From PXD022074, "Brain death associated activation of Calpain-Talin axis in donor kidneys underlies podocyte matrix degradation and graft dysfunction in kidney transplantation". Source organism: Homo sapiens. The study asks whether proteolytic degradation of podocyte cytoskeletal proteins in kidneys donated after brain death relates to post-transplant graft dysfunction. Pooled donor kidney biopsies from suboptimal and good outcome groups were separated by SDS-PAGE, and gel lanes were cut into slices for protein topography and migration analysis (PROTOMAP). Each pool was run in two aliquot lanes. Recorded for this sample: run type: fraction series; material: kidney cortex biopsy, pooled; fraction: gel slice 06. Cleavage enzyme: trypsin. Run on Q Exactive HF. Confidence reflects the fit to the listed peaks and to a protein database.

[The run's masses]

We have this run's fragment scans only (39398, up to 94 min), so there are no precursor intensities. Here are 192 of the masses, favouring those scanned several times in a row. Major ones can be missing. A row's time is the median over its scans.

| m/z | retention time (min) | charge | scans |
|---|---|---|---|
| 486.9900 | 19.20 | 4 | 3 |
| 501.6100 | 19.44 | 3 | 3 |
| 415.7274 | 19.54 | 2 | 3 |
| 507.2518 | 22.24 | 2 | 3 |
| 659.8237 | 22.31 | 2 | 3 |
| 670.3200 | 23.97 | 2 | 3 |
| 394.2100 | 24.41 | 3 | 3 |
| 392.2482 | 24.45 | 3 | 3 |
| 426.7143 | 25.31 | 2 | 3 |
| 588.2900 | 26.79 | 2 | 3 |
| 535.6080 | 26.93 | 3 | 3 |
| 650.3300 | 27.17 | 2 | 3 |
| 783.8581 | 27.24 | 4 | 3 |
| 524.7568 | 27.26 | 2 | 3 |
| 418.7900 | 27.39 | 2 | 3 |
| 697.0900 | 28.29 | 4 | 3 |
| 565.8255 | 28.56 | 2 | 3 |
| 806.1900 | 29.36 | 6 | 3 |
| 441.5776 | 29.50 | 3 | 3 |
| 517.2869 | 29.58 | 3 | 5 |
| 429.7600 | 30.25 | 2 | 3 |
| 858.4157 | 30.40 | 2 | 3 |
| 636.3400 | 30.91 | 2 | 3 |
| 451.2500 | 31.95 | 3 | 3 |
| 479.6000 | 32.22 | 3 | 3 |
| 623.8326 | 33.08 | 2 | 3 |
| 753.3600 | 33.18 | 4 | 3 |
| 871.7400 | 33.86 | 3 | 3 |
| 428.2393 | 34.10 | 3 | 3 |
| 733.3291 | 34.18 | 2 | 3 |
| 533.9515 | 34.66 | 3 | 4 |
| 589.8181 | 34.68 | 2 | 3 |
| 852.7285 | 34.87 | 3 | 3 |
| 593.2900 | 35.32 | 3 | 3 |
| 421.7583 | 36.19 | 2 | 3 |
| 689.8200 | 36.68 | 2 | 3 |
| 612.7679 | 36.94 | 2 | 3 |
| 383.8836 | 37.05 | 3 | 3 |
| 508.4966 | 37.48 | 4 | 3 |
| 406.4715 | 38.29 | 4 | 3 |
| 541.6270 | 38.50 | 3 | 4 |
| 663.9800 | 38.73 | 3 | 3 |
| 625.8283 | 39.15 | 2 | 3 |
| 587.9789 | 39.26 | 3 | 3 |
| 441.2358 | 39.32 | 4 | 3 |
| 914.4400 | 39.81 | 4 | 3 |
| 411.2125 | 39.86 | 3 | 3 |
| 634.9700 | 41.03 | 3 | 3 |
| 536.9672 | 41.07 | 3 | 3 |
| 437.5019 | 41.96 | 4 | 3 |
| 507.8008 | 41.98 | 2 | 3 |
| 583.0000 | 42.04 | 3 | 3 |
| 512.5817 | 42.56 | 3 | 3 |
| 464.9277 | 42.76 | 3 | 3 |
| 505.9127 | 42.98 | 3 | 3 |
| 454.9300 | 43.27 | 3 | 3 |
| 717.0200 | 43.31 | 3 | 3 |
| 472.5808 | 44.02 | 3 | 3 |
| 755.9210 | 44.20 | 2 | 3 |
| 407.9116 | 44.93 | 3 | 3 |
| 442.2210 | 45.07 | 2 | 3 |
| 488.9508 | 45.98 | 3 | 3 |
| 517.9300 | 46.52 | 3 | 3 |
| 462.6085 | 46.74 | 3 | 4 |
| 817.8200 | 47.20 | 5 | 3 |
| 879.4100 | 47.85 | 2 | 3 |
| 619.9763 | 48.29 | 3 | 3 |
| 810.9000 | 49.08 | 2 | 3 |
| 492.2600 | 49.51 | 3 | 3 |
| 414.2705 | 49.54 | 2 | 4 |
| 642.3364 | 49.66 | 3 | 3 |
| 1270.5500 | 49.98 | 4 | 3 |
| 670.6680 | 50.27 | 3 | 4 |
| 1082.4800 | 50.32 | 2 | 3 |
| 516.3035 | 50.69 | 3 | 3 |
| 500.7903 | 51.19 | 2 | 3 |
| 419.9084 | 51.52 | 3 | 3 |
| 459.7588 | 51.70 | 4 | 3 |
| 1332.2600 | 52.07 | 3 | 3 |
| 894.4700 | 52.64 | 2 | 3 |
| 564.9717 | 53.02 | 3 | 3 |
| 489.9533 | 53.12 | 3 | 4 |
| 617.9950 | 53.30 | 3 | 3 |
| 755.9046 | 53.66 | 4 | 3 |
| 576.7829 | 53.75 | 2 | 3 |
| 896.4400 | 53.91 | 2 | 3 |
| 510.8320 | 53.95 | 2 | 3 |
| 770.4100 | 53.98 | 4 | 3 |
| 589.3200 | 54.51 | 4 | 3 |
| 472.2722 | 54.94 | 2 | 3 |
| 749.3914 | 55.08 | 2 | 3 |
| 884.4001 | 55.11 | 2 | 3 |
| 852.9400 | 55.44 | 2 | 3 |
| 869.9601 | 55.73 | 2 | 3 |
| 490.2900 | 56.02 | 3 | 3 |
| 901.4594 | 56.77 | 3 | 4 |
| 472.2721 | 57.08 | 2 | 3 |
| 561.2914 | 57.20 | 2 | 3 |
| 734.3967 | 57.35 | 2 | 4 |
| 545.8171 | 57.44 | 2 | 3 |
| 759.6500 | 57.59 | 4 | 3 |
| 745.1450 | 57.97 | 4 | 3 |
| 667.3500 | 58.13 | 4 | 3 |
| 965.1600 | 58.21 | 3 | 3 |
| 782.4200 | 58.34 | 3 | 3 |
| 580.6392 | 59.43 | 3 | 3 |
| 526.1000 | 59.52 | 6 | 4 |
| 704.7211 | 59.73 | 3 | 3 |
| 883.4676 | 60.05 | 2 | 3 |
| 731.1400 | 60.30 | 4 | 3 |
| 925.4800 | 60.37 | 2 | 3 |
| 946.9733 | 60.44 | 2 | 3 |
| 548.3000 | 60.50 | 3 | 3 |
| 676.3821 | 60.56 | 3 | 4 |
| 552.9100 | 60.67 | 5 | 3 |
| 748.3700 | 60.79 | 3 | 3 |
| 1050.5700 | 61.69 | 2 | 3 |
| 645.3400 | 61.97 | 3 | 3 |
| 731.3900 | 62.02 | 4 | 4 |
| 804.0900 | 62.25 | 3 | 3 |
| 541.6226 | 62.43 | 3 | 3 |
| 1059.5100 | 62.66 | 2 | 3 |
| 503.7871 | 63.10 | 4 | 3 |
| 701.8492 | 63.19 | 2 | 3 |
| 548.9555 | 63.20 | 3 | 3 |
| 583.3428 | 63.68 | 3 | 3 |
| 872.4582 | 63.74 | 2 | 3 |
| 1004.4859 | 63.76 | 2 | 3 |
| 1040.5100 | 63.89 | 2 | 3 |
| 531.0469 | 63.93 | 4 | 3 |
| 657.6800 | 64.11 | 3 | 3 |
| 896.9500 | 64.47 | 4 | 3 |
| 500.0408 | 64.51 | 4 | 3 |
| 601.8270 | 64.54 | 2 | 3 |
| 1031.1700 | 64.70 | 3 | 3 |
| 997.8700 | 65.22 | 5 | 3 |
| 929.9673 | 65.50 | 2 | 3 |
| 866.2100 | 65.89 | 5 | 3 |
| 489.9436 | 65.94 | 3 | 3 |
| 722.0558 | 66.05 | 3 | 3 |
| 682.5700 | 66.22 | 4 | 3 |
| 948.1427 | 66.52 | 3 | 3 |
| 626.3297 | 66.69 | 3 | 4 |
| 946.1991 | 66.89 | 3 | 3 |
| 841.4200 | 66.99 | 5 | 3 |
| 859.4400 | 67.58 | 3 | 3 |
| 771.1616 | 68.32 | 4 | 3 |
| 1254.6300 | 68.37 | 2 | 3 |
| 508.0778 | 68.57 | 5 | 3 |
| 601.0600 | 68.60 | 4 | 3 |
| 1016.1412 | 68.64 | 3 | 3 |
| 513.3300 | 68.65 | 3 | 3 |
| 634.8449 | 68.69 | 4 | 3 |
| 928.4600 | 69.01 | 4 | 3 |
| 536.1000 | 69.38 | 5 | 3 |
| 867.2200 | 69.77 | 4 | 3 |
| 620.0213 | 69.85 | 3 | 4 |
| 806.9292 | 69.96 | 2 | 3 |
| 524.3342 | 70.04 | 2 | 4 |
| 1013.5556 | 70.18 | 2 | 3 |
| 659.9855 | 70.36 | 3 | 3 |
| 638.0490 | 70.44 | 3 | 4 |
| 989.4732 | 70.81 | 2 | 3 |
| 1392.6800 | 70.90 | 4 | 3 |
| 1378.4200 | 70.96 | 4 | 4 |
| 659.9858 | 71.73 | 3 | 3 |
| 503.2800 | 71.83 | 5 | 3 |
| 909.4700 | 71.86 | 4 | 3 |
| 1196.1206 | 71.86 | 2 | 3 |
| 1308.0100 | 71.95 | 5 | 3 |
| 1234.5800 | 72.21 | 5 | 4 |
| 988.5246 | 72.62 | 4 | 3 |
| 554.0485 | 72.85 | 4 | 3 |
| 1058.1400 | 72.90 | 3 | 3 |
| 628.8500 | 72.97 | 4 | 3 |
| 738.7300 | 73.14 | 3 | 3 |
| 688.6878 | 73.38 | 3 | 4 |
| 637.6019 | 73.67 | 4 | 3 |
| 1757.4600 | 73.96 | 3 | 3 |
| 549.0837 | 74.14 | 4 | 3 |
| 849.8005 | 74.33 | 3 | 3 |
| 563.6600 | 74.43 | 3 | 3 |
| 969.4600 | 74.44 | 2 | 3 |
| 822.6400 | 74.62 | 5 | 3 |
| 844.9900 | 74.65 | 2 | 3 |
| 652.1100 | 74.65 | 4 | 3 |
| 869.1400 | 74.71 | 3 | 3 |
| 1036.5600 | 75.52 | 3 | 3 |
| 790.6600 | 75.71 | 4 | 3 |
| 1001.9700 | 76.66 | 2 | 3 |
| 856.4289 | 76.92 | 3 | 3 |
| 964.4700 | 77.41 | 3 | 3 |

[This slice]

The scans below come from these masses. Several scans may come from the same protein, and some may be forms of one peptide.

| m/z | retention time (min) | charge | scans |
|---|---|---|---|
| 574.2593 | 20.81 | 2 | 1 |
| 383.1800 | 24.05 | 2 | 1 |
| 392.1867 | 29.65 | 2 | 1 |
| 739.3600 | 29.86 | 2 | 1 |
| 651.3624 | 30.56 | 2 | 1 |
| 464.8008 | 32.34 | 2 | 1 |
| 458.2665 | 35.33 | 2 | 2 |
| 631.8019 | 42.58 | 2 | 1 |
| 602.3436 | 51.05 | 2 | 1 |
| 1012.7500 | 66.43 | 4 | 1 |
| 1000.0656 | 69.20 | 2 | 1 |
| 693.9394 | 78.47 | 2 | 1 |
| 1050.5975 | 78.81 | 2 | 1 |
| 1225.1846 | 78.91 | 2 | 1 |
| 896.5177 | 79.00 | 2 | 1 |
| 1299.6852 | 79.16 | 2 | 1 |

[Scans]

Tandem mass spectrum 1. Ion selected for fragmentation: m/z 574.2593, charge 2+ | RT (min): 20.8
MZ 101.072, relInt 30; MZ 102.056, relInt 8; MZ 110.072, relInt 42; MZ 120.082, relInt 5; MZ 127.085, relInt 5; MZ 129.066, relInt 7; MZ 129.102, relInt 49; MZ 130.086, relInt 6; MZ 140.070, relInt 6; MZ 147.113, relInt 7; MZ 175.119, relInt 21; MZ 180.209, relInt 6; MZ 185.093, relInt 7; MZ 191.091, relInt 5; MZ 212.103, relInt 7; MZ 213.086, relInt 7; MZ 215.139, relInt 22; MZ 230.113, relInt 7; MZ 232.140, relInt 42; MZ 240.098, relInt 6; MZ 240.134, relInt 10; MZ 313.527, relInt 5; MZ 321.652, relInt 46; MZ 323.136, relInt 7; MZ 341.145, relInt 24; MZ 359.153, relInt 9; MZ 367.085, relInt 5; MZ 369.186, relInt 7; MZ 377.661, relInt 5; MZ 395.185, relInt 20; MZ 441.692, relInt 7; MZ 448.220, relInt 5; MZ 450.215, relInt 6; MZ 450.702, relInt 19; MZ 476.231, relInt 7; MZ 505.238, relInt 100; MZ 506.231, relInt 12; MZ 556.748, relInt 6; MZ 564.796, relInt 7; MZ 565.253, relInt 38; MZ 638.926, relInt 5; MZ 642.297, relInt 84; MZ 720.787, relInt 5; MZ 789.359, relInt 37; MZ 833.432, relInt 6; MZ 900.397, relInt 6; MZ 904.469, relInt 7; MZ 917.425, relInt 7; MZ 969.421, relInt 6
Fragment ions:
- y1 +R, 175.119
- y2 +G, 232.140
- y4 +SE, 448.220
- y5 +G, 505.238
- y6 +H, 642.297
- y6(2+), 321.652
- y7 +F, 789.359
- y7(2+), 395.185
- y8 +Q, 917.425
- b3 +ETQ, 359.153
- b4 +F, 506.231
- y8-NH3, 900.397
- y8-H2O(2+), 450.215
- y8-NH3(2+), 450.702
- b2-H2O, 213.086
- b3-H2O, 341.145
- a1, 102.056
- prec-H2O(2+), 565.253
- internal-TQ-H2O, 212.103
- internal-TQ, 230.113
- Imm-Q, 101.072
- Imm-H, 110.072
- Imm-F, 120.082
Peptide call: ETQFHGSEGR
Assignment confidence: high, 99%
Could also be: nothing close
From: Elongator complex protein 1 (ELP1, O95163)

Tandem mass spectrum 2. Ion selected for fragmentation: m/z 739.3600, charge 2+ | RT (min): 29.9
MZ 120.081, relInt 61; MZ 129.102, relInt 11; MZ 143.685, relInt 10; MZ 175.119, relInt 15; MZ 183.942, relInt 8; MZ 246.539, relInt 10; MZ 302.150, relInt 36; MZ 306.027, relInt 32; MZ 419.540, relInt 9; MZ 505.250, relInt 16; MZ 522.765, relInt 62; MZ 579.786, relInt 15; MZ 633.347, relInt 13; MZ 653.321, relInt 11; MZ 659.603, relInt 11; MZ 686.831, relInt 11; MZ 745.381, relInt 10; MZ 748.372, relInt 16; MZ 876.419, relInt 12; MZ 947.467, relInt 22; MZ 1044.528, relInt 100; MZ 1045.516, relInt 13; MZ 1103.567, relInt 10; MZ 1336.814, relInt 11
Fragment ions:
- y1 +R, 175.119
- y4 +C[Carbamidomethyl]GI, 505.250
- y5 +K, 633.347
- y6 +D, 748.372
- y8 +AQ, 947.467
- y9 +P, 1044.528
- y9(2+), 522.765
- y10(2+) +N, 579.786
- y11(2+) +F, 653.321
- b3-H2O, 302.150
- Imm-F, 120.081
Peptide call: ATFNPAQDKC[Carbamidomethyl]GIR
Assignment confidence: fairly high, 90%
Could also be: nothing close
From: Podocalyxin (PODXL, O00592)

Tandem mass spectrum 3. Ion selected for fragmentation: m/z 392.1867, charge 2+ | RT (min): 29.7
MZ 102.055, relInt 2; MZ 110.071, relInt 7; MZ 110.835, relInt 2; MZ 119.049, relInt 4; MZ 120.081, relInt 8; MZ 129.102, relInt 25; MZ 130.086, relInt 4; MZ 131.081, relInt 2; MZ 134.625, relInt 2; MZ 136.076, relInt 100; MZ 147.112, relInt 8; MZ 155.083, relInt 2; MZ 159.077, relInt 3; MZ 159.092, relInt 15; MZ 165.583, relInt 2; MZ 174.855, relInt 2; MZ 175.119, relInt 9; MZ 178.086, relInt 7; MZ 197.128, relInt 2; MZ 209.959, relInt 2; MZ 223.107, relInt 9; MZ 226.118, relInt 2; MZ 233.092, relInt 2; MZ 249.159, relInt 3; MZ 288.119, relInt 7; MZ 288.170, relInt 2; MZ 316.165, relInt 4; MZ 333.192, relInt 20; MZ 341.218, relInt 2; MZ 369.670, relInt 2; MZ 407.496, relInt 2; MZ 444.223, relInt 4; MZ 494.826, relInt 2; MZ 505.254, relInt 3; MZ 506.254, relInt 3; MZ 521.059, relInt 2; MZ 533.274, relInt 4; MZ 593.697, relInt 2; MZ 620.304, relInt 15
Fragment ions:
- y1 +R, 175.119
- y3 +TG, 333.192
- y5 +AE, 533.274
- y6 +S, 620.304
- y3-NH3, 316.165
- y4-H2O, 444.223
- b2-H2O, 233.092
- a2, 223.107
- internal-SA-CO, 131.081
- internal-SA, 159.077
- internal-SAE, 288.119
- Imm-E, 102.055
- Imm-Y, 136.076
Peptide call: YSAETGR
Assignment confidence: fairly high, 90%
Could also be: nothing close
From: Protein TBATA (TBATA, Q96M53)

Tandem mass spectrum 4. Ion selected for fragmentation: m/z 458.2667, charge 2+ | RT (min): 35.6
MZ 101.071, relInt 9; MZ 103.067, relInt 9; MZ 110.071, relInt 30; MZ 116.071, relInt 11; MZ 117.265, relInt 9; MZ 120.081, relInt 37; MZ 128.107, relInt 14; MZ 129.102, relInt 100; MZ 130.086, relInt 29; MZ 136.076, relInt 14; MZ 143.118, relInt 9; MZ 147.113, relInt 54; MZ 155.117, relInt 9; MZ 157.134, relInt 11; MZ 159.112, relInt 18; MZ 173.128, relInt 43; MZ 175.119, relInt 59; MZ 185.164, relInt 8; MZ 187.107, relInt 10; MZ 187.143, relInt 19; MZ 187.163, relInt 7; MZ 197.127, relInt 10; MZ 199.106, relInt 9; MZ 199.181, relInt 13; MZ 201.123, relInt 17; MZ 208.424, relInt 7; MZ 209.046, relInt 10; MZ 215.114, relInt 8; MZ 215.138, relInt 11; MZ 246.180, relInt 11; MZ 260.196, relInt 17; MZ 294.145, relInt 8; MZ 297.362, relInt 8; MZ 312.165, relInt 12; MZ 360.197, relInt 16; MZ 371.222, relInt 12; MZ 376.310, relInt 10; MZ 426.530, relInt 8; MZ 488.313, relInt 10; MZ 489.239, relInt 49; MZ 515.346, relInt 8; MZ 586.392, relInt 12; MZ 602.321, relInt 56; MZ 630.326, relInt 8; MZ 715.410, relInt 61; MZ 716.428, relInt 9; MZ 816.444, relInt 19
Fragment ions:
- y1 +R, 175.119
- y3 +AN, 360.197
- y4 +E, 489.239
- y5 +L, 602.321
- y6 +L, 715.410
- y7 +T, 816.444
- b2 +VT, 201.123
- a2, 173.128
Peptide call: VTLLEANR
Assignment confidence: high, 99%
Could also be: nothing close
From: Formin-like protein 2 (FMNL2, Q96PY5) (or a close relative)

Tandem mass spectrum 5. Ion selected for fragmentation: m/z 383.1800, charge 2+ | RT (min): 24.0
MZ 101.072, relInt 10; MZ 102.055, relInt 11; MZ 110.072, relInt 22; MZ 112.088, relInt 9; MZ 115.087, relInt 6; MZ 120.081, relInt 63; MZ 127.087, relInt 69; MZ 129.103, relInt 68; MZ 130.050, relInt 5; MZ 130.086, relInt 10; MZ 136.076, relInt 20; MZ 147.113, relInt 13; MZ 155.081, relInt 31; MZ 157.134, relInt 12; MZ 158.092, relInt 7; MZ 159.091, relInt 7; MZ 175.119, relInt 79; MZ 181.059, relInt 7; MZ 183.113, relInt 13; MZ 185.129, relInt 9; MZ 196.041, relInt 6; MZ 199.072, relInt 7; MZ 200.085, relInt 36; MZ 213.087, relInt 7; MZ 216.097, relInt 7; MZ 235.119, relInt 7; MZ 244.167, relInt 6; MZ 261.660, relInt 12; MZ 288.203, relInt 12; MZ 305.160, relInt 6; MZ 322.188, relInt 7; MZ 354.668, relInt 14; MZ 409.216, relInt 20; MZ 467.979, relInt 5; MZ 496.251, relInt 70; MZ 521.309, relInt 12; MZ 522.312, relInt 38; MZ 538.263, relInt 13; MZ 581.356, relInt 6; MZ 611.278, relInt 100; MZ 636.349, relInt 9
Fragment ions:
- y1 +R, 175.119
- y2 +F, 322.188
- y3 +S, 409.216
- y4 +S, 496.251
- y5 +D, 611.278
- y6(2+) +P, 354.668
- b2 +GP, 155.081
- y1-NH3, 158.092
- y2-NH3, 305.160
- a2, 127.087
- internal-PD, 213.087
- Imm-R-NH3, 112.088
- Imm-F, 120.081
Peptide call: GPDSSFR
Assignment confidence: high, 99%
Could also be: nothing close
From: Fibronectin type-III domain-containing protein 3A (FNDC3A, Q9Y2H6)

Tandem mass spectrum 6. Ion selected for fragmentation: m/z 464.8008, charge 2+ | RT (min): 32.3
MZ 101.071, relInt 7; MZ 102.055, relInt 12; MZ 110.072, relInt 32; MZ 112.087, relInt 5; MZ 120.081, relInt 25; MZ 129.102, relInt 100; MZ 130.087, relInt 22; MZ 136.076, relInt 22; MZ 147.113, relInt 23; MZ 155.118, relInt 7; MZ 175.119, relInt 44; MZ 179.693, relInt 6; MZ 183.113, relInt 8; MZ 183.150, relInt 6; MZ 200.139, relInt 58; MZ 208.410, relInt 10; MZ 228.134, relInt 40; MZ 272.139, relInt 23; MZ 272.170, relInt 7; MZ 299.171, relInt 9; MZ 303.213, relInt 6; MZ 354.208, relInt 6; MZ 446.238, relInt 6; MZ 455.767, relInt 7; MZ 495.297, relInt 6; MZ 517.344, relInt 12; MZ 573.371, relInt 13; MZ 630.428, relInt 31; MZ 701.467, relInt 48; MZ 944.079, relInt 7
Fragment ions:
- y1 +K, 147.113
- y2 +R, 303.213
- y4 +TL, 517.344
- y5 +I, 630.428
- y6 +A, 701.467
- b2 +NL, 228.134
- b3 +A, 299.171
- y1-H2O, 129.102
- y1-NH3, 130.087
- b5-H2O, 495.297
- a2, 200.139
- Imm-R-NH3, 112.087
Peptide call: NLAITLRK
Assignment confidence: high, 99%
Could also be: nothing close
From: Formin-like protein 2 (FMNL2, Q96PY5) (or a close relative)

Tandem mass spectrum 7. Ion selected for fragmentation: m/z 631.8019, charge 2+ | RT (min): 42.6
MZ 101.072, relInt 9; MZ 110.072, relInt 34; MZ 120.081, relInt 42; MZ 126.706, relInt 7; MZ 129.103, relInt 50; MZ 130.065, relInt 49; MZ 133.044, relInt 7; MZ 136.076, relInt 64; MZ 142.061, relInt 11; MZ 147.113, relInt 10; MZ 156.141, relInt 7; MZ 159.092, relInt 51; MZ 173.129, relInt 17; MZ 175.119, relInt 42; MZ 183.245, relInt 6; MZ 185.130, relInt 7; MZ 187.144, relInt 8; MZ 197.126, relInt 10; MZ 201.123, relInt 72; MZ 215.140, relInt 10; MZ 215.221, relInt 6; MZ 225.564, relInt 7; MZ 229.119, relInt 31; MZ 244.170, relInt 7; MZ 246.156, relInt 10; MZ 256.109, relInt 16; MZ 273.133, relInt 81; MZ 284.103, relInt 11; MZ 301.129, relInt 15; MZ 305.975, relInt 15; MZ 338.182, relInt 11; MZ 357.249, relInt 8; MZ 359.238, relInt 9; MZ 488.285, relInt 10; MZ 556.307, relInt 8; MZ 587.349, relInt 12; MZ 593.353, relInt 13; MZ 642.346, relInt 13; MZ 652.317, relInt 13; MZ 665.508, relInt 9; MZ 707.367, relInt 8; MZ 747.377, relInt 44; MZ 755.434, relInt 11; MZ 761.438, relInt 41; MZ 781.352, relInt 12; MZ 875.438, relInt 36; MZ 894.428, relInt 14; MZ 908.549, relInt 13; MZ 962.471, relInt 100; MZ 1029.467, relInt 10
Fragment ions:
- y1 +R, 175.119
- y2 +A, 246.156
- y3 +L, 359.238
- y4 +E, 488.285
- y5 +V, 587.349
- y6 +C[Carbamidomethyl], 747.377
- y7 +Q, 875.438
- y8 +S, 962.471
- b2 +NW, 301.129
- b2-NH3, 284.103
- a2, 273.133
- Imm-Q, 101.072
- Imm-C(cam), 133.044
- Imm-W, 159.092
Peptide call: NWSQC[Carbamidomethyl]VELAR
Assignment confidence: high, 99%
Could also be: nothing close
From: Ubiquitin-like modifier-activating enzyme 6 (UBA6, A0AVT1)

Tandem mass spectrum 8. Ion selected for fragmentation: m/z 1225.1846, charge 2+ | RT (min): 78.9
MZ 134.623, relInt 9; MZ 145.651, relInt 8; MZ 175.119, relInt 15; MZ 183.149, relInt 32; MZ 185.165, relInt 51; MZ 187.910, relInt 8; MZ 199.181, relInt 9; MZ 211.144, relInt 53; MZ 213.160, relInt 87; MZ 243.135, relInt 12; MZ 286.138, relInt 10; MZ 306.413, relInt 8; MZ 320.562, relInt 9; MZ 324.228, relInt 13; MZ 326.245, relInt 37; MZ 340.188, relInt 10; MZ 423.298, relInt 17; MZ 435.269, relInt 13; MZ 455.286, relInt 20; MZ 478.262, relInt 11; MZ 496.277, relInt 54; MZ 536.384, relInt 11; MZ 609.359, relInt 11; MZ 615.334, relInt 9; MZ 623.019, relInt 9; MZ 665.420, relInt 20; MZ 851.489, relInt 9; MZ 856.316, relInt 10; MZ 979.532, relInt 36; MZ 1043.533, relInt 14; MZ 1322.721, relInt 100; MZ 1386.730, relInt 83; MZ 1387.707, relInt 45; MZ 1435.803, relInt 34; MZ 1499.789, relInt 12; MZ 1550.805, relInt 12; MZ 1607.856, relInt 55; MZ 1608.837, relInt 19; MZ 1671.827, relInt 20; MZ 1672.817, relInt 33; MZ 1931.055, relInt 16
Fragment ions:
- y1 +R, 175.119
- y3 +FI, 435.269
- y9, 1043.533
- y12 +PFV, 1386.730
- y13 +L, 1499.789
- y15 +GD, 1671.827
- b2 +VI, 213.160
- b3 +L, 326.245
- b4 +E, 455.286
- b6 +PL, 665.420
- y9-CH4SO, 979.532
- y12-CH4SO, 1322.721
- y13-CH4SO, 1435.803
- y15-CH4SO, 1607.856
- a2, 185.165
- internal-IGD, 286.138
- internal-PLI, 324.228
- internal-LEP, 340.188
- internal-PLIGD, 496.277
- internal-PLIGDL, 609.359
- y15 13C, 1672.817
Peptide call: VILEPLIGDLPFVGAVSM[Oxidation]FFIR
Assignment confidence: fairly high, 90%
Could also be: nothing close
From: Extended synaptotagmin-1 (ESYT1, Q9BSJ8)

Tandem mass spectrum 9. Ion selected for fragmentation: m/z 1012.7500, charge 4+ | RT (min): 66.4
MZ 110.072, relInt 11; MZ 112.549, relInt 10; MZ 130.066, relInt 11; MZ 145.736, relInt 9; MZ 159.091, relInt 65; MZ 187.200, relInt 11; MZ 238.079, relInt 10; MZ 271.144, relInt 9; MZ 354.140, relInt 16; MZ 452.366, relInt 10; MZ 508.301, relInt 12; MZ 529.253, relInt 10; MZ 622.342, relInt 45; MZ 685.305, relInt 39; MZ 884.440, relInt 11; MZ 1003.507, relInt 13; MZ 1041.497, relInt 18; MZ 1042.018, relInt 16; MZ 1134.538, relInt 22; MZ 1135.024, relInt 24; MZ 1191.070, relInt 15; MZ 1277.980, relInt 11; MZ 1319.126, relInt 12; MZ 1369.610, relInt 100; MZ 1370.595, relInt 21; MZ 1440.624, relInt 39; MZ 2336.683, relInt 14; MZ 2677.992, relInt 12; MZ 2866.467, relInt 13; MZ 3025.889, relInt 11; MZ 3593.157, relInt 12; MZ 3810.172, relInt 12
Fragment ions:
- y4, 508.301
- y5 +N, 622.342
- y7 +FD, 884.440
- y12, 1369.610
- y12(2+), 685.305
- y13 +A, 1440.624
- b3 +ESH, 354.140
- b19(2+), 1041.497
- b20(2+) +W, 1134.538
- b21(2+) +L, 1191.070
- y18-NH3(2+), 1003.507
- Imm-H, 110.072
- Imm-W, 159.091
Peptide call: ESHLLNDEDLTQAKPIYGGWLLLAPDGTDFDNPVHR with an M+1 precursor
Assignment confidence: low, 55%
Could also be: ESHLLN[Deamidated]DEDLTQAKPIYGGWLLLAPDGTDFDNPVHR (very low, 20%)
From: Myosin phosphatase Rho-interacting protein (MPRIP, Q6WCQ1), if the peptide is right

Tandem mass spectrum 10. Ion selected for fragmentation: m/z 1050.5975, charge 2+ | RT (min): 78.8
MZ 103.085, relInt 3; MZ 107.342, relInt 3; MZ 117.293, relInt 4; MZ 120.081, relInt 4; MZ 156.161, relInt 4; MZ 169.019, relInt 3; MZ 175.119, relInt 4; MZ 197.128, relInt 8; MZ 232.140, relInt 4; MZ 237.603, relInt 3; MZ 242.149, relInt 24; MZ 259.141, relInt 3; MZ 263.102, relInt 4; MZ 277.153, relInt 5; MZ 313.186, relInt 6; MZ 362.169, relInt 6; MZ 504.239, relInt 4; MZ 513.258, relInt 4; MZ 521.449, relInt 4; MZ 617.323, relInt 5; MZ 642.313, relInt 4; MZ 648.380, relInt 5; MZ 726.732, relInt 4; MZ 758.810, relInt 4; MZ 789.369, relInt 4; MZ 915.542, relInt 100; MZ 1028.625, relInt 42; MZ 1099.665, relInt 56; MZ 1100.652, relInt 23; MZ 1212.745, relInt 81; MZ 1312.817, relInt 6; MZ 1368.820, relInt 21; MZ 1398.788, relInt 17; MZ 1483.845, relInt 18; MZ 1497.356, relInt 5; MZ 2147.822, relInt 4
Fragment ions:
- y1 +R, 175.119
- y2 +G, 232.140
- y6, 648.380
- y9 +PAV, 915.542
- y10 +L, 1028.625
- y11 +A, 1099.665
- y12 +L, 1212.745
- y14 +GV, 1368.820
- y15 +D, 1483.845
- b3 +AAV, 242.149
- b5 +FD, 504.239
- b6 +L, 617.323
- b8 +DG, 789.369
- internal-FD, 263.102
- internal-VFD, 362.169
- Imm-F, 120.081
Peptide call: AAVFDLDGVLALPAVFGVLGR
Assignment confidence: high, 99%
Could also be: nothing close
From: Bifunctional epoxide hydrolase 2 (EPHX2, P34913)

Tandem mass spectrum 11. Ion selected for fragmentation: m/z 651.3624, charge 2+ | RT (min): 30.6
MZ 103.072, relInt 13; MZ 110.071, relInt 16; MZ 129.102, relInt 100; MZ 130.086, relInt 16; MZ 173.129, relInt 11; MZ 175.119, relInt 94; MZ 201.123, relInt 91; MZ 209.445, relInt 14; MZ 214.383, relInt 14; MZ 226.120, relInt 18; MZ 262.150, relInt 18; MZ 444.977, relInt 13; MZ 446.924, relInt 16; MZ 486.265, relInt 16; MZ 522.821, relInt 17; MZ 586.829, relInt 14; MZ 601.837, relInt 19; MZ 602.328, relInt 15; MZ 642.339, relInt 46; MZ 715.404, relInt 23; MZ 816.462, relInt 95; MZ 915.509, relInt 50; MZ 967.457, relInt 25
Relative to scan 4, this peptide measures about 386.19 Da heavier. Shared peaks include that scan's y1, y5, y6 and y7.
Fragment ions:
- y1 +R, 175.119
- y5, 602.328
- y6 +L, 715.404
- y7 +T, 816.462
- y8 +V, 915.509
- b5, 486.265
Peptide call: GSNKVTLLEANR
Assignment confidence: fairly high, 90%
Could also be: nothing close
From: Formin-like protein 2 (FMNL2, Q96PY5)

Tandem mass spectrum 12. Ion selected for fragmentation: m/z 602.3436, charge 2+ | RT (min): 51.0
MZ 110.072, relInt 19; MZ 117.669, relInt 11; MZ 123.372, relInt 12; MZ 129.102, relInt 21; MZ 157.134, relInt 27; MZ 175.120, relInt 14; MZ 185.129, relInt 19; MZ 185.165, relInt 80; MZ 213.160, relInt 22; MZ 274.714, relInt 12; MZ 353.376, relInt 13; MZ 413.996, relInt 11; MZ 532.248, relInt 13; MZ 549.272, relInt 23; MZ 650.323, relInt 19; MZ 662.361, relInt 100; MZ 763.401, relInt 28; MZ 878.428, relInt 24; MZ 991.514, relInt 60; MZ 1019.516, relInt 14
Fragment ions:
- y1 +R, 175.120
- y4 +PNY, 549.272
- y5 +T, 650.323
- y6 +L, 763.401
- y7 +D, 878.428
- y8 +L, 991.514
- b2 +VI, 213.160
- y4-NH3, 532.248
- a2, 185.165
Peptide call: VILDLTPNYR
Assignment confidence: fairly high, 90%
Could also be: nothing close
From: Amino acid transporter heavy chain SLC3A2 (SLC3A2, P08195)

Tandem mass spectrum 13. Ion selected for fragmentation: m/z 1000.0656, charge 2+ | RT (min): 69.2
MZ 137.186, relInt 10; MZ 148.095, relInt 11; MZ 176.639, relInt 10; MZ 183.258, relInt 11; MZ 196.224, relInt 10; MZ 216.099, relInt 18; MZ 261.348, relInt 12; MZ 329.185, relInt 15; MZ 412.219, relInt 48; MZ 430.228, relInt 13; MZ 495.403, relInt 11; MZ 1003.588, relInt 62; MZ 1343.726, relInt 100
Fragment ions:
- y9, 1003.588
- y12 +PQD, 1343.726
- b2 +SQ, 216.099
- b3 +L, 329.185
- b4 +T, 430.228
- b4-H2O, 412.219
Peptide call: SQLTIIPQDPILFSGTLR
Assignment confidence: fairly high, 90%
Could also be: nothing close
From: ATP-binding cassette sub-family C member 3 (ABCC3, O15438)

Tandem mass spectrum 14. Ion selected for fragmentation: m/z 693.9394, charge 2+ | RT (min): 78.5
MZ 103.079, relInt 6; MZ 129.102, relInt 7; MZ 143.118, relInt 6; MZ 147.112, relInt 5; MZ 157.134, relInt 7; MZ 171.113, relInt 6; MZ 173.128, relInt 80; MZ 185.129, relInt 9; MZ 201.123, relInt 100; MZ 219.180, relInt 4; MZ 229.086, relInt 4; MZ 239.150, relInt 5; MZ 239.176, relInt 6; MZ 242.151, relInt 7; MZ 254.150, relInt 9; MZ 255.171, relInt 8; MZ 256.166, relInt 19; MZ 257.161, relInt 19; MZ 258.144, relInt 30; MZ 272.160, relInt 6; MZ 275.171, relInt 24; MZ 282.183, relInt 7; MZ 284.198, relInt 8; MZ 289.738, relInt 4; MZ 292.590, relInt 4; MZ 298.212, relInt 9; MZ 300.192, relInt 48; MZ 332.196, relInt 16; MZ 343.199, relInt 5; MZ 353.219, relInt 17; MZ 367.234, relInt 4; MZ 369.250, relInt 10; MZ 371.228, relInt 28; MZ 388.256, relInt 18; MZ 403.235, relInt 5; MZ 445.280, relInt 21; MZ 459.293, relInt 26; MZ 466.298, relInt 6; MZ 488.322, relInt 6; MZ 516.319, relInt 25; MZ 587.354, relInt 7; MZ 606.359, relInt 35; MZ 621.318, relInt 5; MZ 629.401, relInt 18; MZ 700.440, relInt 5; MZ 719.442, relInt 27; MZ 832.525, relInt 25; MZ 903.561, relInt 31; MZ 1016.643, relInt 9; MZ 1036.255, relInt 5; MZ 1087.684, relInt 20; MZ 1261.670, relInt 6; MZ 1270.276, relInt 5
Fragment ions:
- y1 +K, 147.112
- y2 +Q, 275.171
- y3 +I, 388.256
- y4 +A, 459.293
- y5 +F, 606.359
- y6 +I, 719.442
- y7 +L, 832.525
- y8 +A, 903.561
- y9 +L, 1016.643
- y10 +A, 1087.684
- b2 +SL, 201.123
- b3 +V, 300.192
- b4 +A, 371.228
- y1-H2O, 129.102
- y2-H2O, 257.161
- y2-NH3, 258.144
- b3-H2O, 282.183
- b4-H2O, 353.219
- b5-H2O, 466.298
- a2, 173.128
- internal-VA-CO, 143.118
- internal-AL-CO, 157.134
- internal-VA, 171.113
- internal-AL, 185.129
- internal-IQ, 242.151
- internal-ALA, 256.166
- internal-LVA, 284.198
- internal-LAL, 298.212
- internal-IFA, 332.196
- internal-ALAL, 369.250
- internal-ALIF, 445.280
Peptide call: SLVALALIFAIQK
Assignment confidence: high, 99%
Could also be: nothing close
From: Structural maintenance of chromosomes protein 3 (SMC3, Q9UQE7)

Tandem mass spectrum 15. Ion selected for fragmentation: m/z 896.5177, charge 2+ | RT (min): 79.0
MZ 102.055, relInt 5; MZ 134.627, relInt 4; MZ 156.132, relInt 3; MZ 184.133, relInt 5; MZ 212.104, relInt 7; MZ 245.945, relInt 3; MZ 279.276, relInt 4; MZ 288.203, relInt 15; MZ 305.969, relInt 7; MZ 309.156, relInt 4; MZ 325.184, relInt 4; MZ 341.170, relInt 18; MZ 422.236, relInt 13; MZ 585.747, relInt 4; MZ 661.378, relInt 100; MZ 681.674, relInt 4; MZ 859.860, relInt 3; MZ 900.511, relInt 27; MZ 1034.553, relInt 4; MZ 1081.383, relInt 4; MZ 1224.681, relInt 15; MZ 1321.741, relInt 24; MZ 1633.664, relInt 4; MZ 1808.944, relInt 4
Fragment ions: none
Peptide call: no confident match

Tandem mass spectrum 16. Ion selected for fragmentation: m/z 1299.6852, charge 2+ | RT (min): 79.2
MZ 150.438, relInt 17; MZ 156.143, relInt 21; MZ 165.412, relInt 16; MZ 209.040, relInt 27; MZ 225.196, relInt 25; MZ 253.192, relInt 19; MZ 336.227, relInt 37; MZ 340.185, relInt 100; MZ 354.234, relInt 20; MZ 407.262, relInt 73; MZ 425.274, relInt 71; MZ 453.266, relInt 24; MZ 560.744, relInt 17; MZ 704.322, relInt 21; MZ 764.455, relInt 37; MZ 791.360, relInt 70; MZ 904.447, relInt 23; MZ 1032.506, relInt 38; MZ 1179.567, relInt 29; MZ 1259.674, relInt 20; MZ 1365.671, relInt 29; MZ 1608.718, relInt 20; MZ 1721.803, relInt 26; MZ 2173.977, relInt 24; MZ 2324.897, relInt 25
Fragment ions:
- y7, 704.322
- y8 +S, 791.360
- y9 +L, 904.447
- y10 +Q, 1032.506
- y11 +F, 1179.567
- y12 +W, 1365.671
- y14 +DQ, 1608.718
- y15 +L, 1721.803
- b2 +[Delta:H(2)C(2)]-LL, 253.192
- b3 +T, 354.234
- b4 +A, 425.274
- b7 +PEL, 764.455
- b3-H2O, 336.227
- b4-H2O, 407.262
- a2, 225.196
- internal-PEL, 340.185
- internal-PELI, 453.266
Peptide call: [Delta:H(2)C(2)]-LLTAPELILDQWFQLSSSGPNSR
Assignment confidence: fairly high, 90%
Could also be: nothing close
From: Extended synaptotagmin-1 (ESYT1, Q9BSJ8)

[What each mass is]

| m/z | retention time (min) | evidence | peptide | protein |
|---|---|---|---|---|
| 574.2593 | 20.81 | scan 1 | ETQFHGSEGR | ELP1 |
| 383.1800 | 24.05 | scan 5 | GPDSSFR | FNDC3A |
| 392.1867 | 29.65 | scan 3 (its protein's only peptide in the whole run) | YSAETGR | TBATA (rests on one peptide) |
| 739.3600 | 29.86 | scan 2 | ATFNPAQDKC[Carbamidomethyl]GIR | PODXL |
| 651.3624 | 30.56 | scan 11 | GSNKVTLLEANR | FMNL2 |
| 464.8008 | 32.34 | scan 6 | NLAITLRK | FMNL2 (or a close relative) |
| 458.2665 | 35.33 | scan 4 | VTLLEANR | FMNL2 (or a close relative) |
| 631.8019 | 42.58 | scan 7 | NWSQC[Carbamidomethyl]VELAR | UBA6 |
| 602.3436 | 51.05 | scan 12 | VILDLTPNYR | SLC3A2 |
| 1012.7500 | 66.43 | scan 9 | ESHLLNDEDLTQAKPIYGGWLLLAPDGTDFDNPVHR with an M+1 precursor (uncertain) | MPRIP, if the peptide is right |
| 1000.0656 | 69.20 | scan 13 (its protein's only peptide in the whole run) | SQLTIIPQDPILFSGTLR | ABCC3 (rests on one peptide) |
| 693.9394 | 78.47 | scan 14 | SLVALALIFAIQK | SMC3 |
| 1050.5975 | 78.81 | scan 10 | AAVFDLDGVLALPAVFGVLGR | EPHX2 |
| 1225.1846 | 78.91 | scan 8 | VILEPLIGDLPFVGAVSM[Oxidation]FFIR | ESYT1 |
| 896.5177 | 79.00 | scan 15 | unknown | - |
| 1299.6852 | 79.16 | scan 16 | [Delta:H(2)C(2)]-LLTAPELILDQWFQLSSSGPNSR | ESYT1 |

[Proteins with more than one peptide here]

- Scans 4, 6 and 11: 3 peptides of Formin-like protein 2 (FMNL2, Q96PY5). These scans cover residues 687-698 and 701-708 of its 1086 residues. 2 of the peptides could also come from a close relative.
- Scans 8 and 16: 2 peptides of Extended synaptotagmin-1 (ESYT1, Q9BSJ8). These scans cover residues 245-266 and 564-586 of its 1104 residues.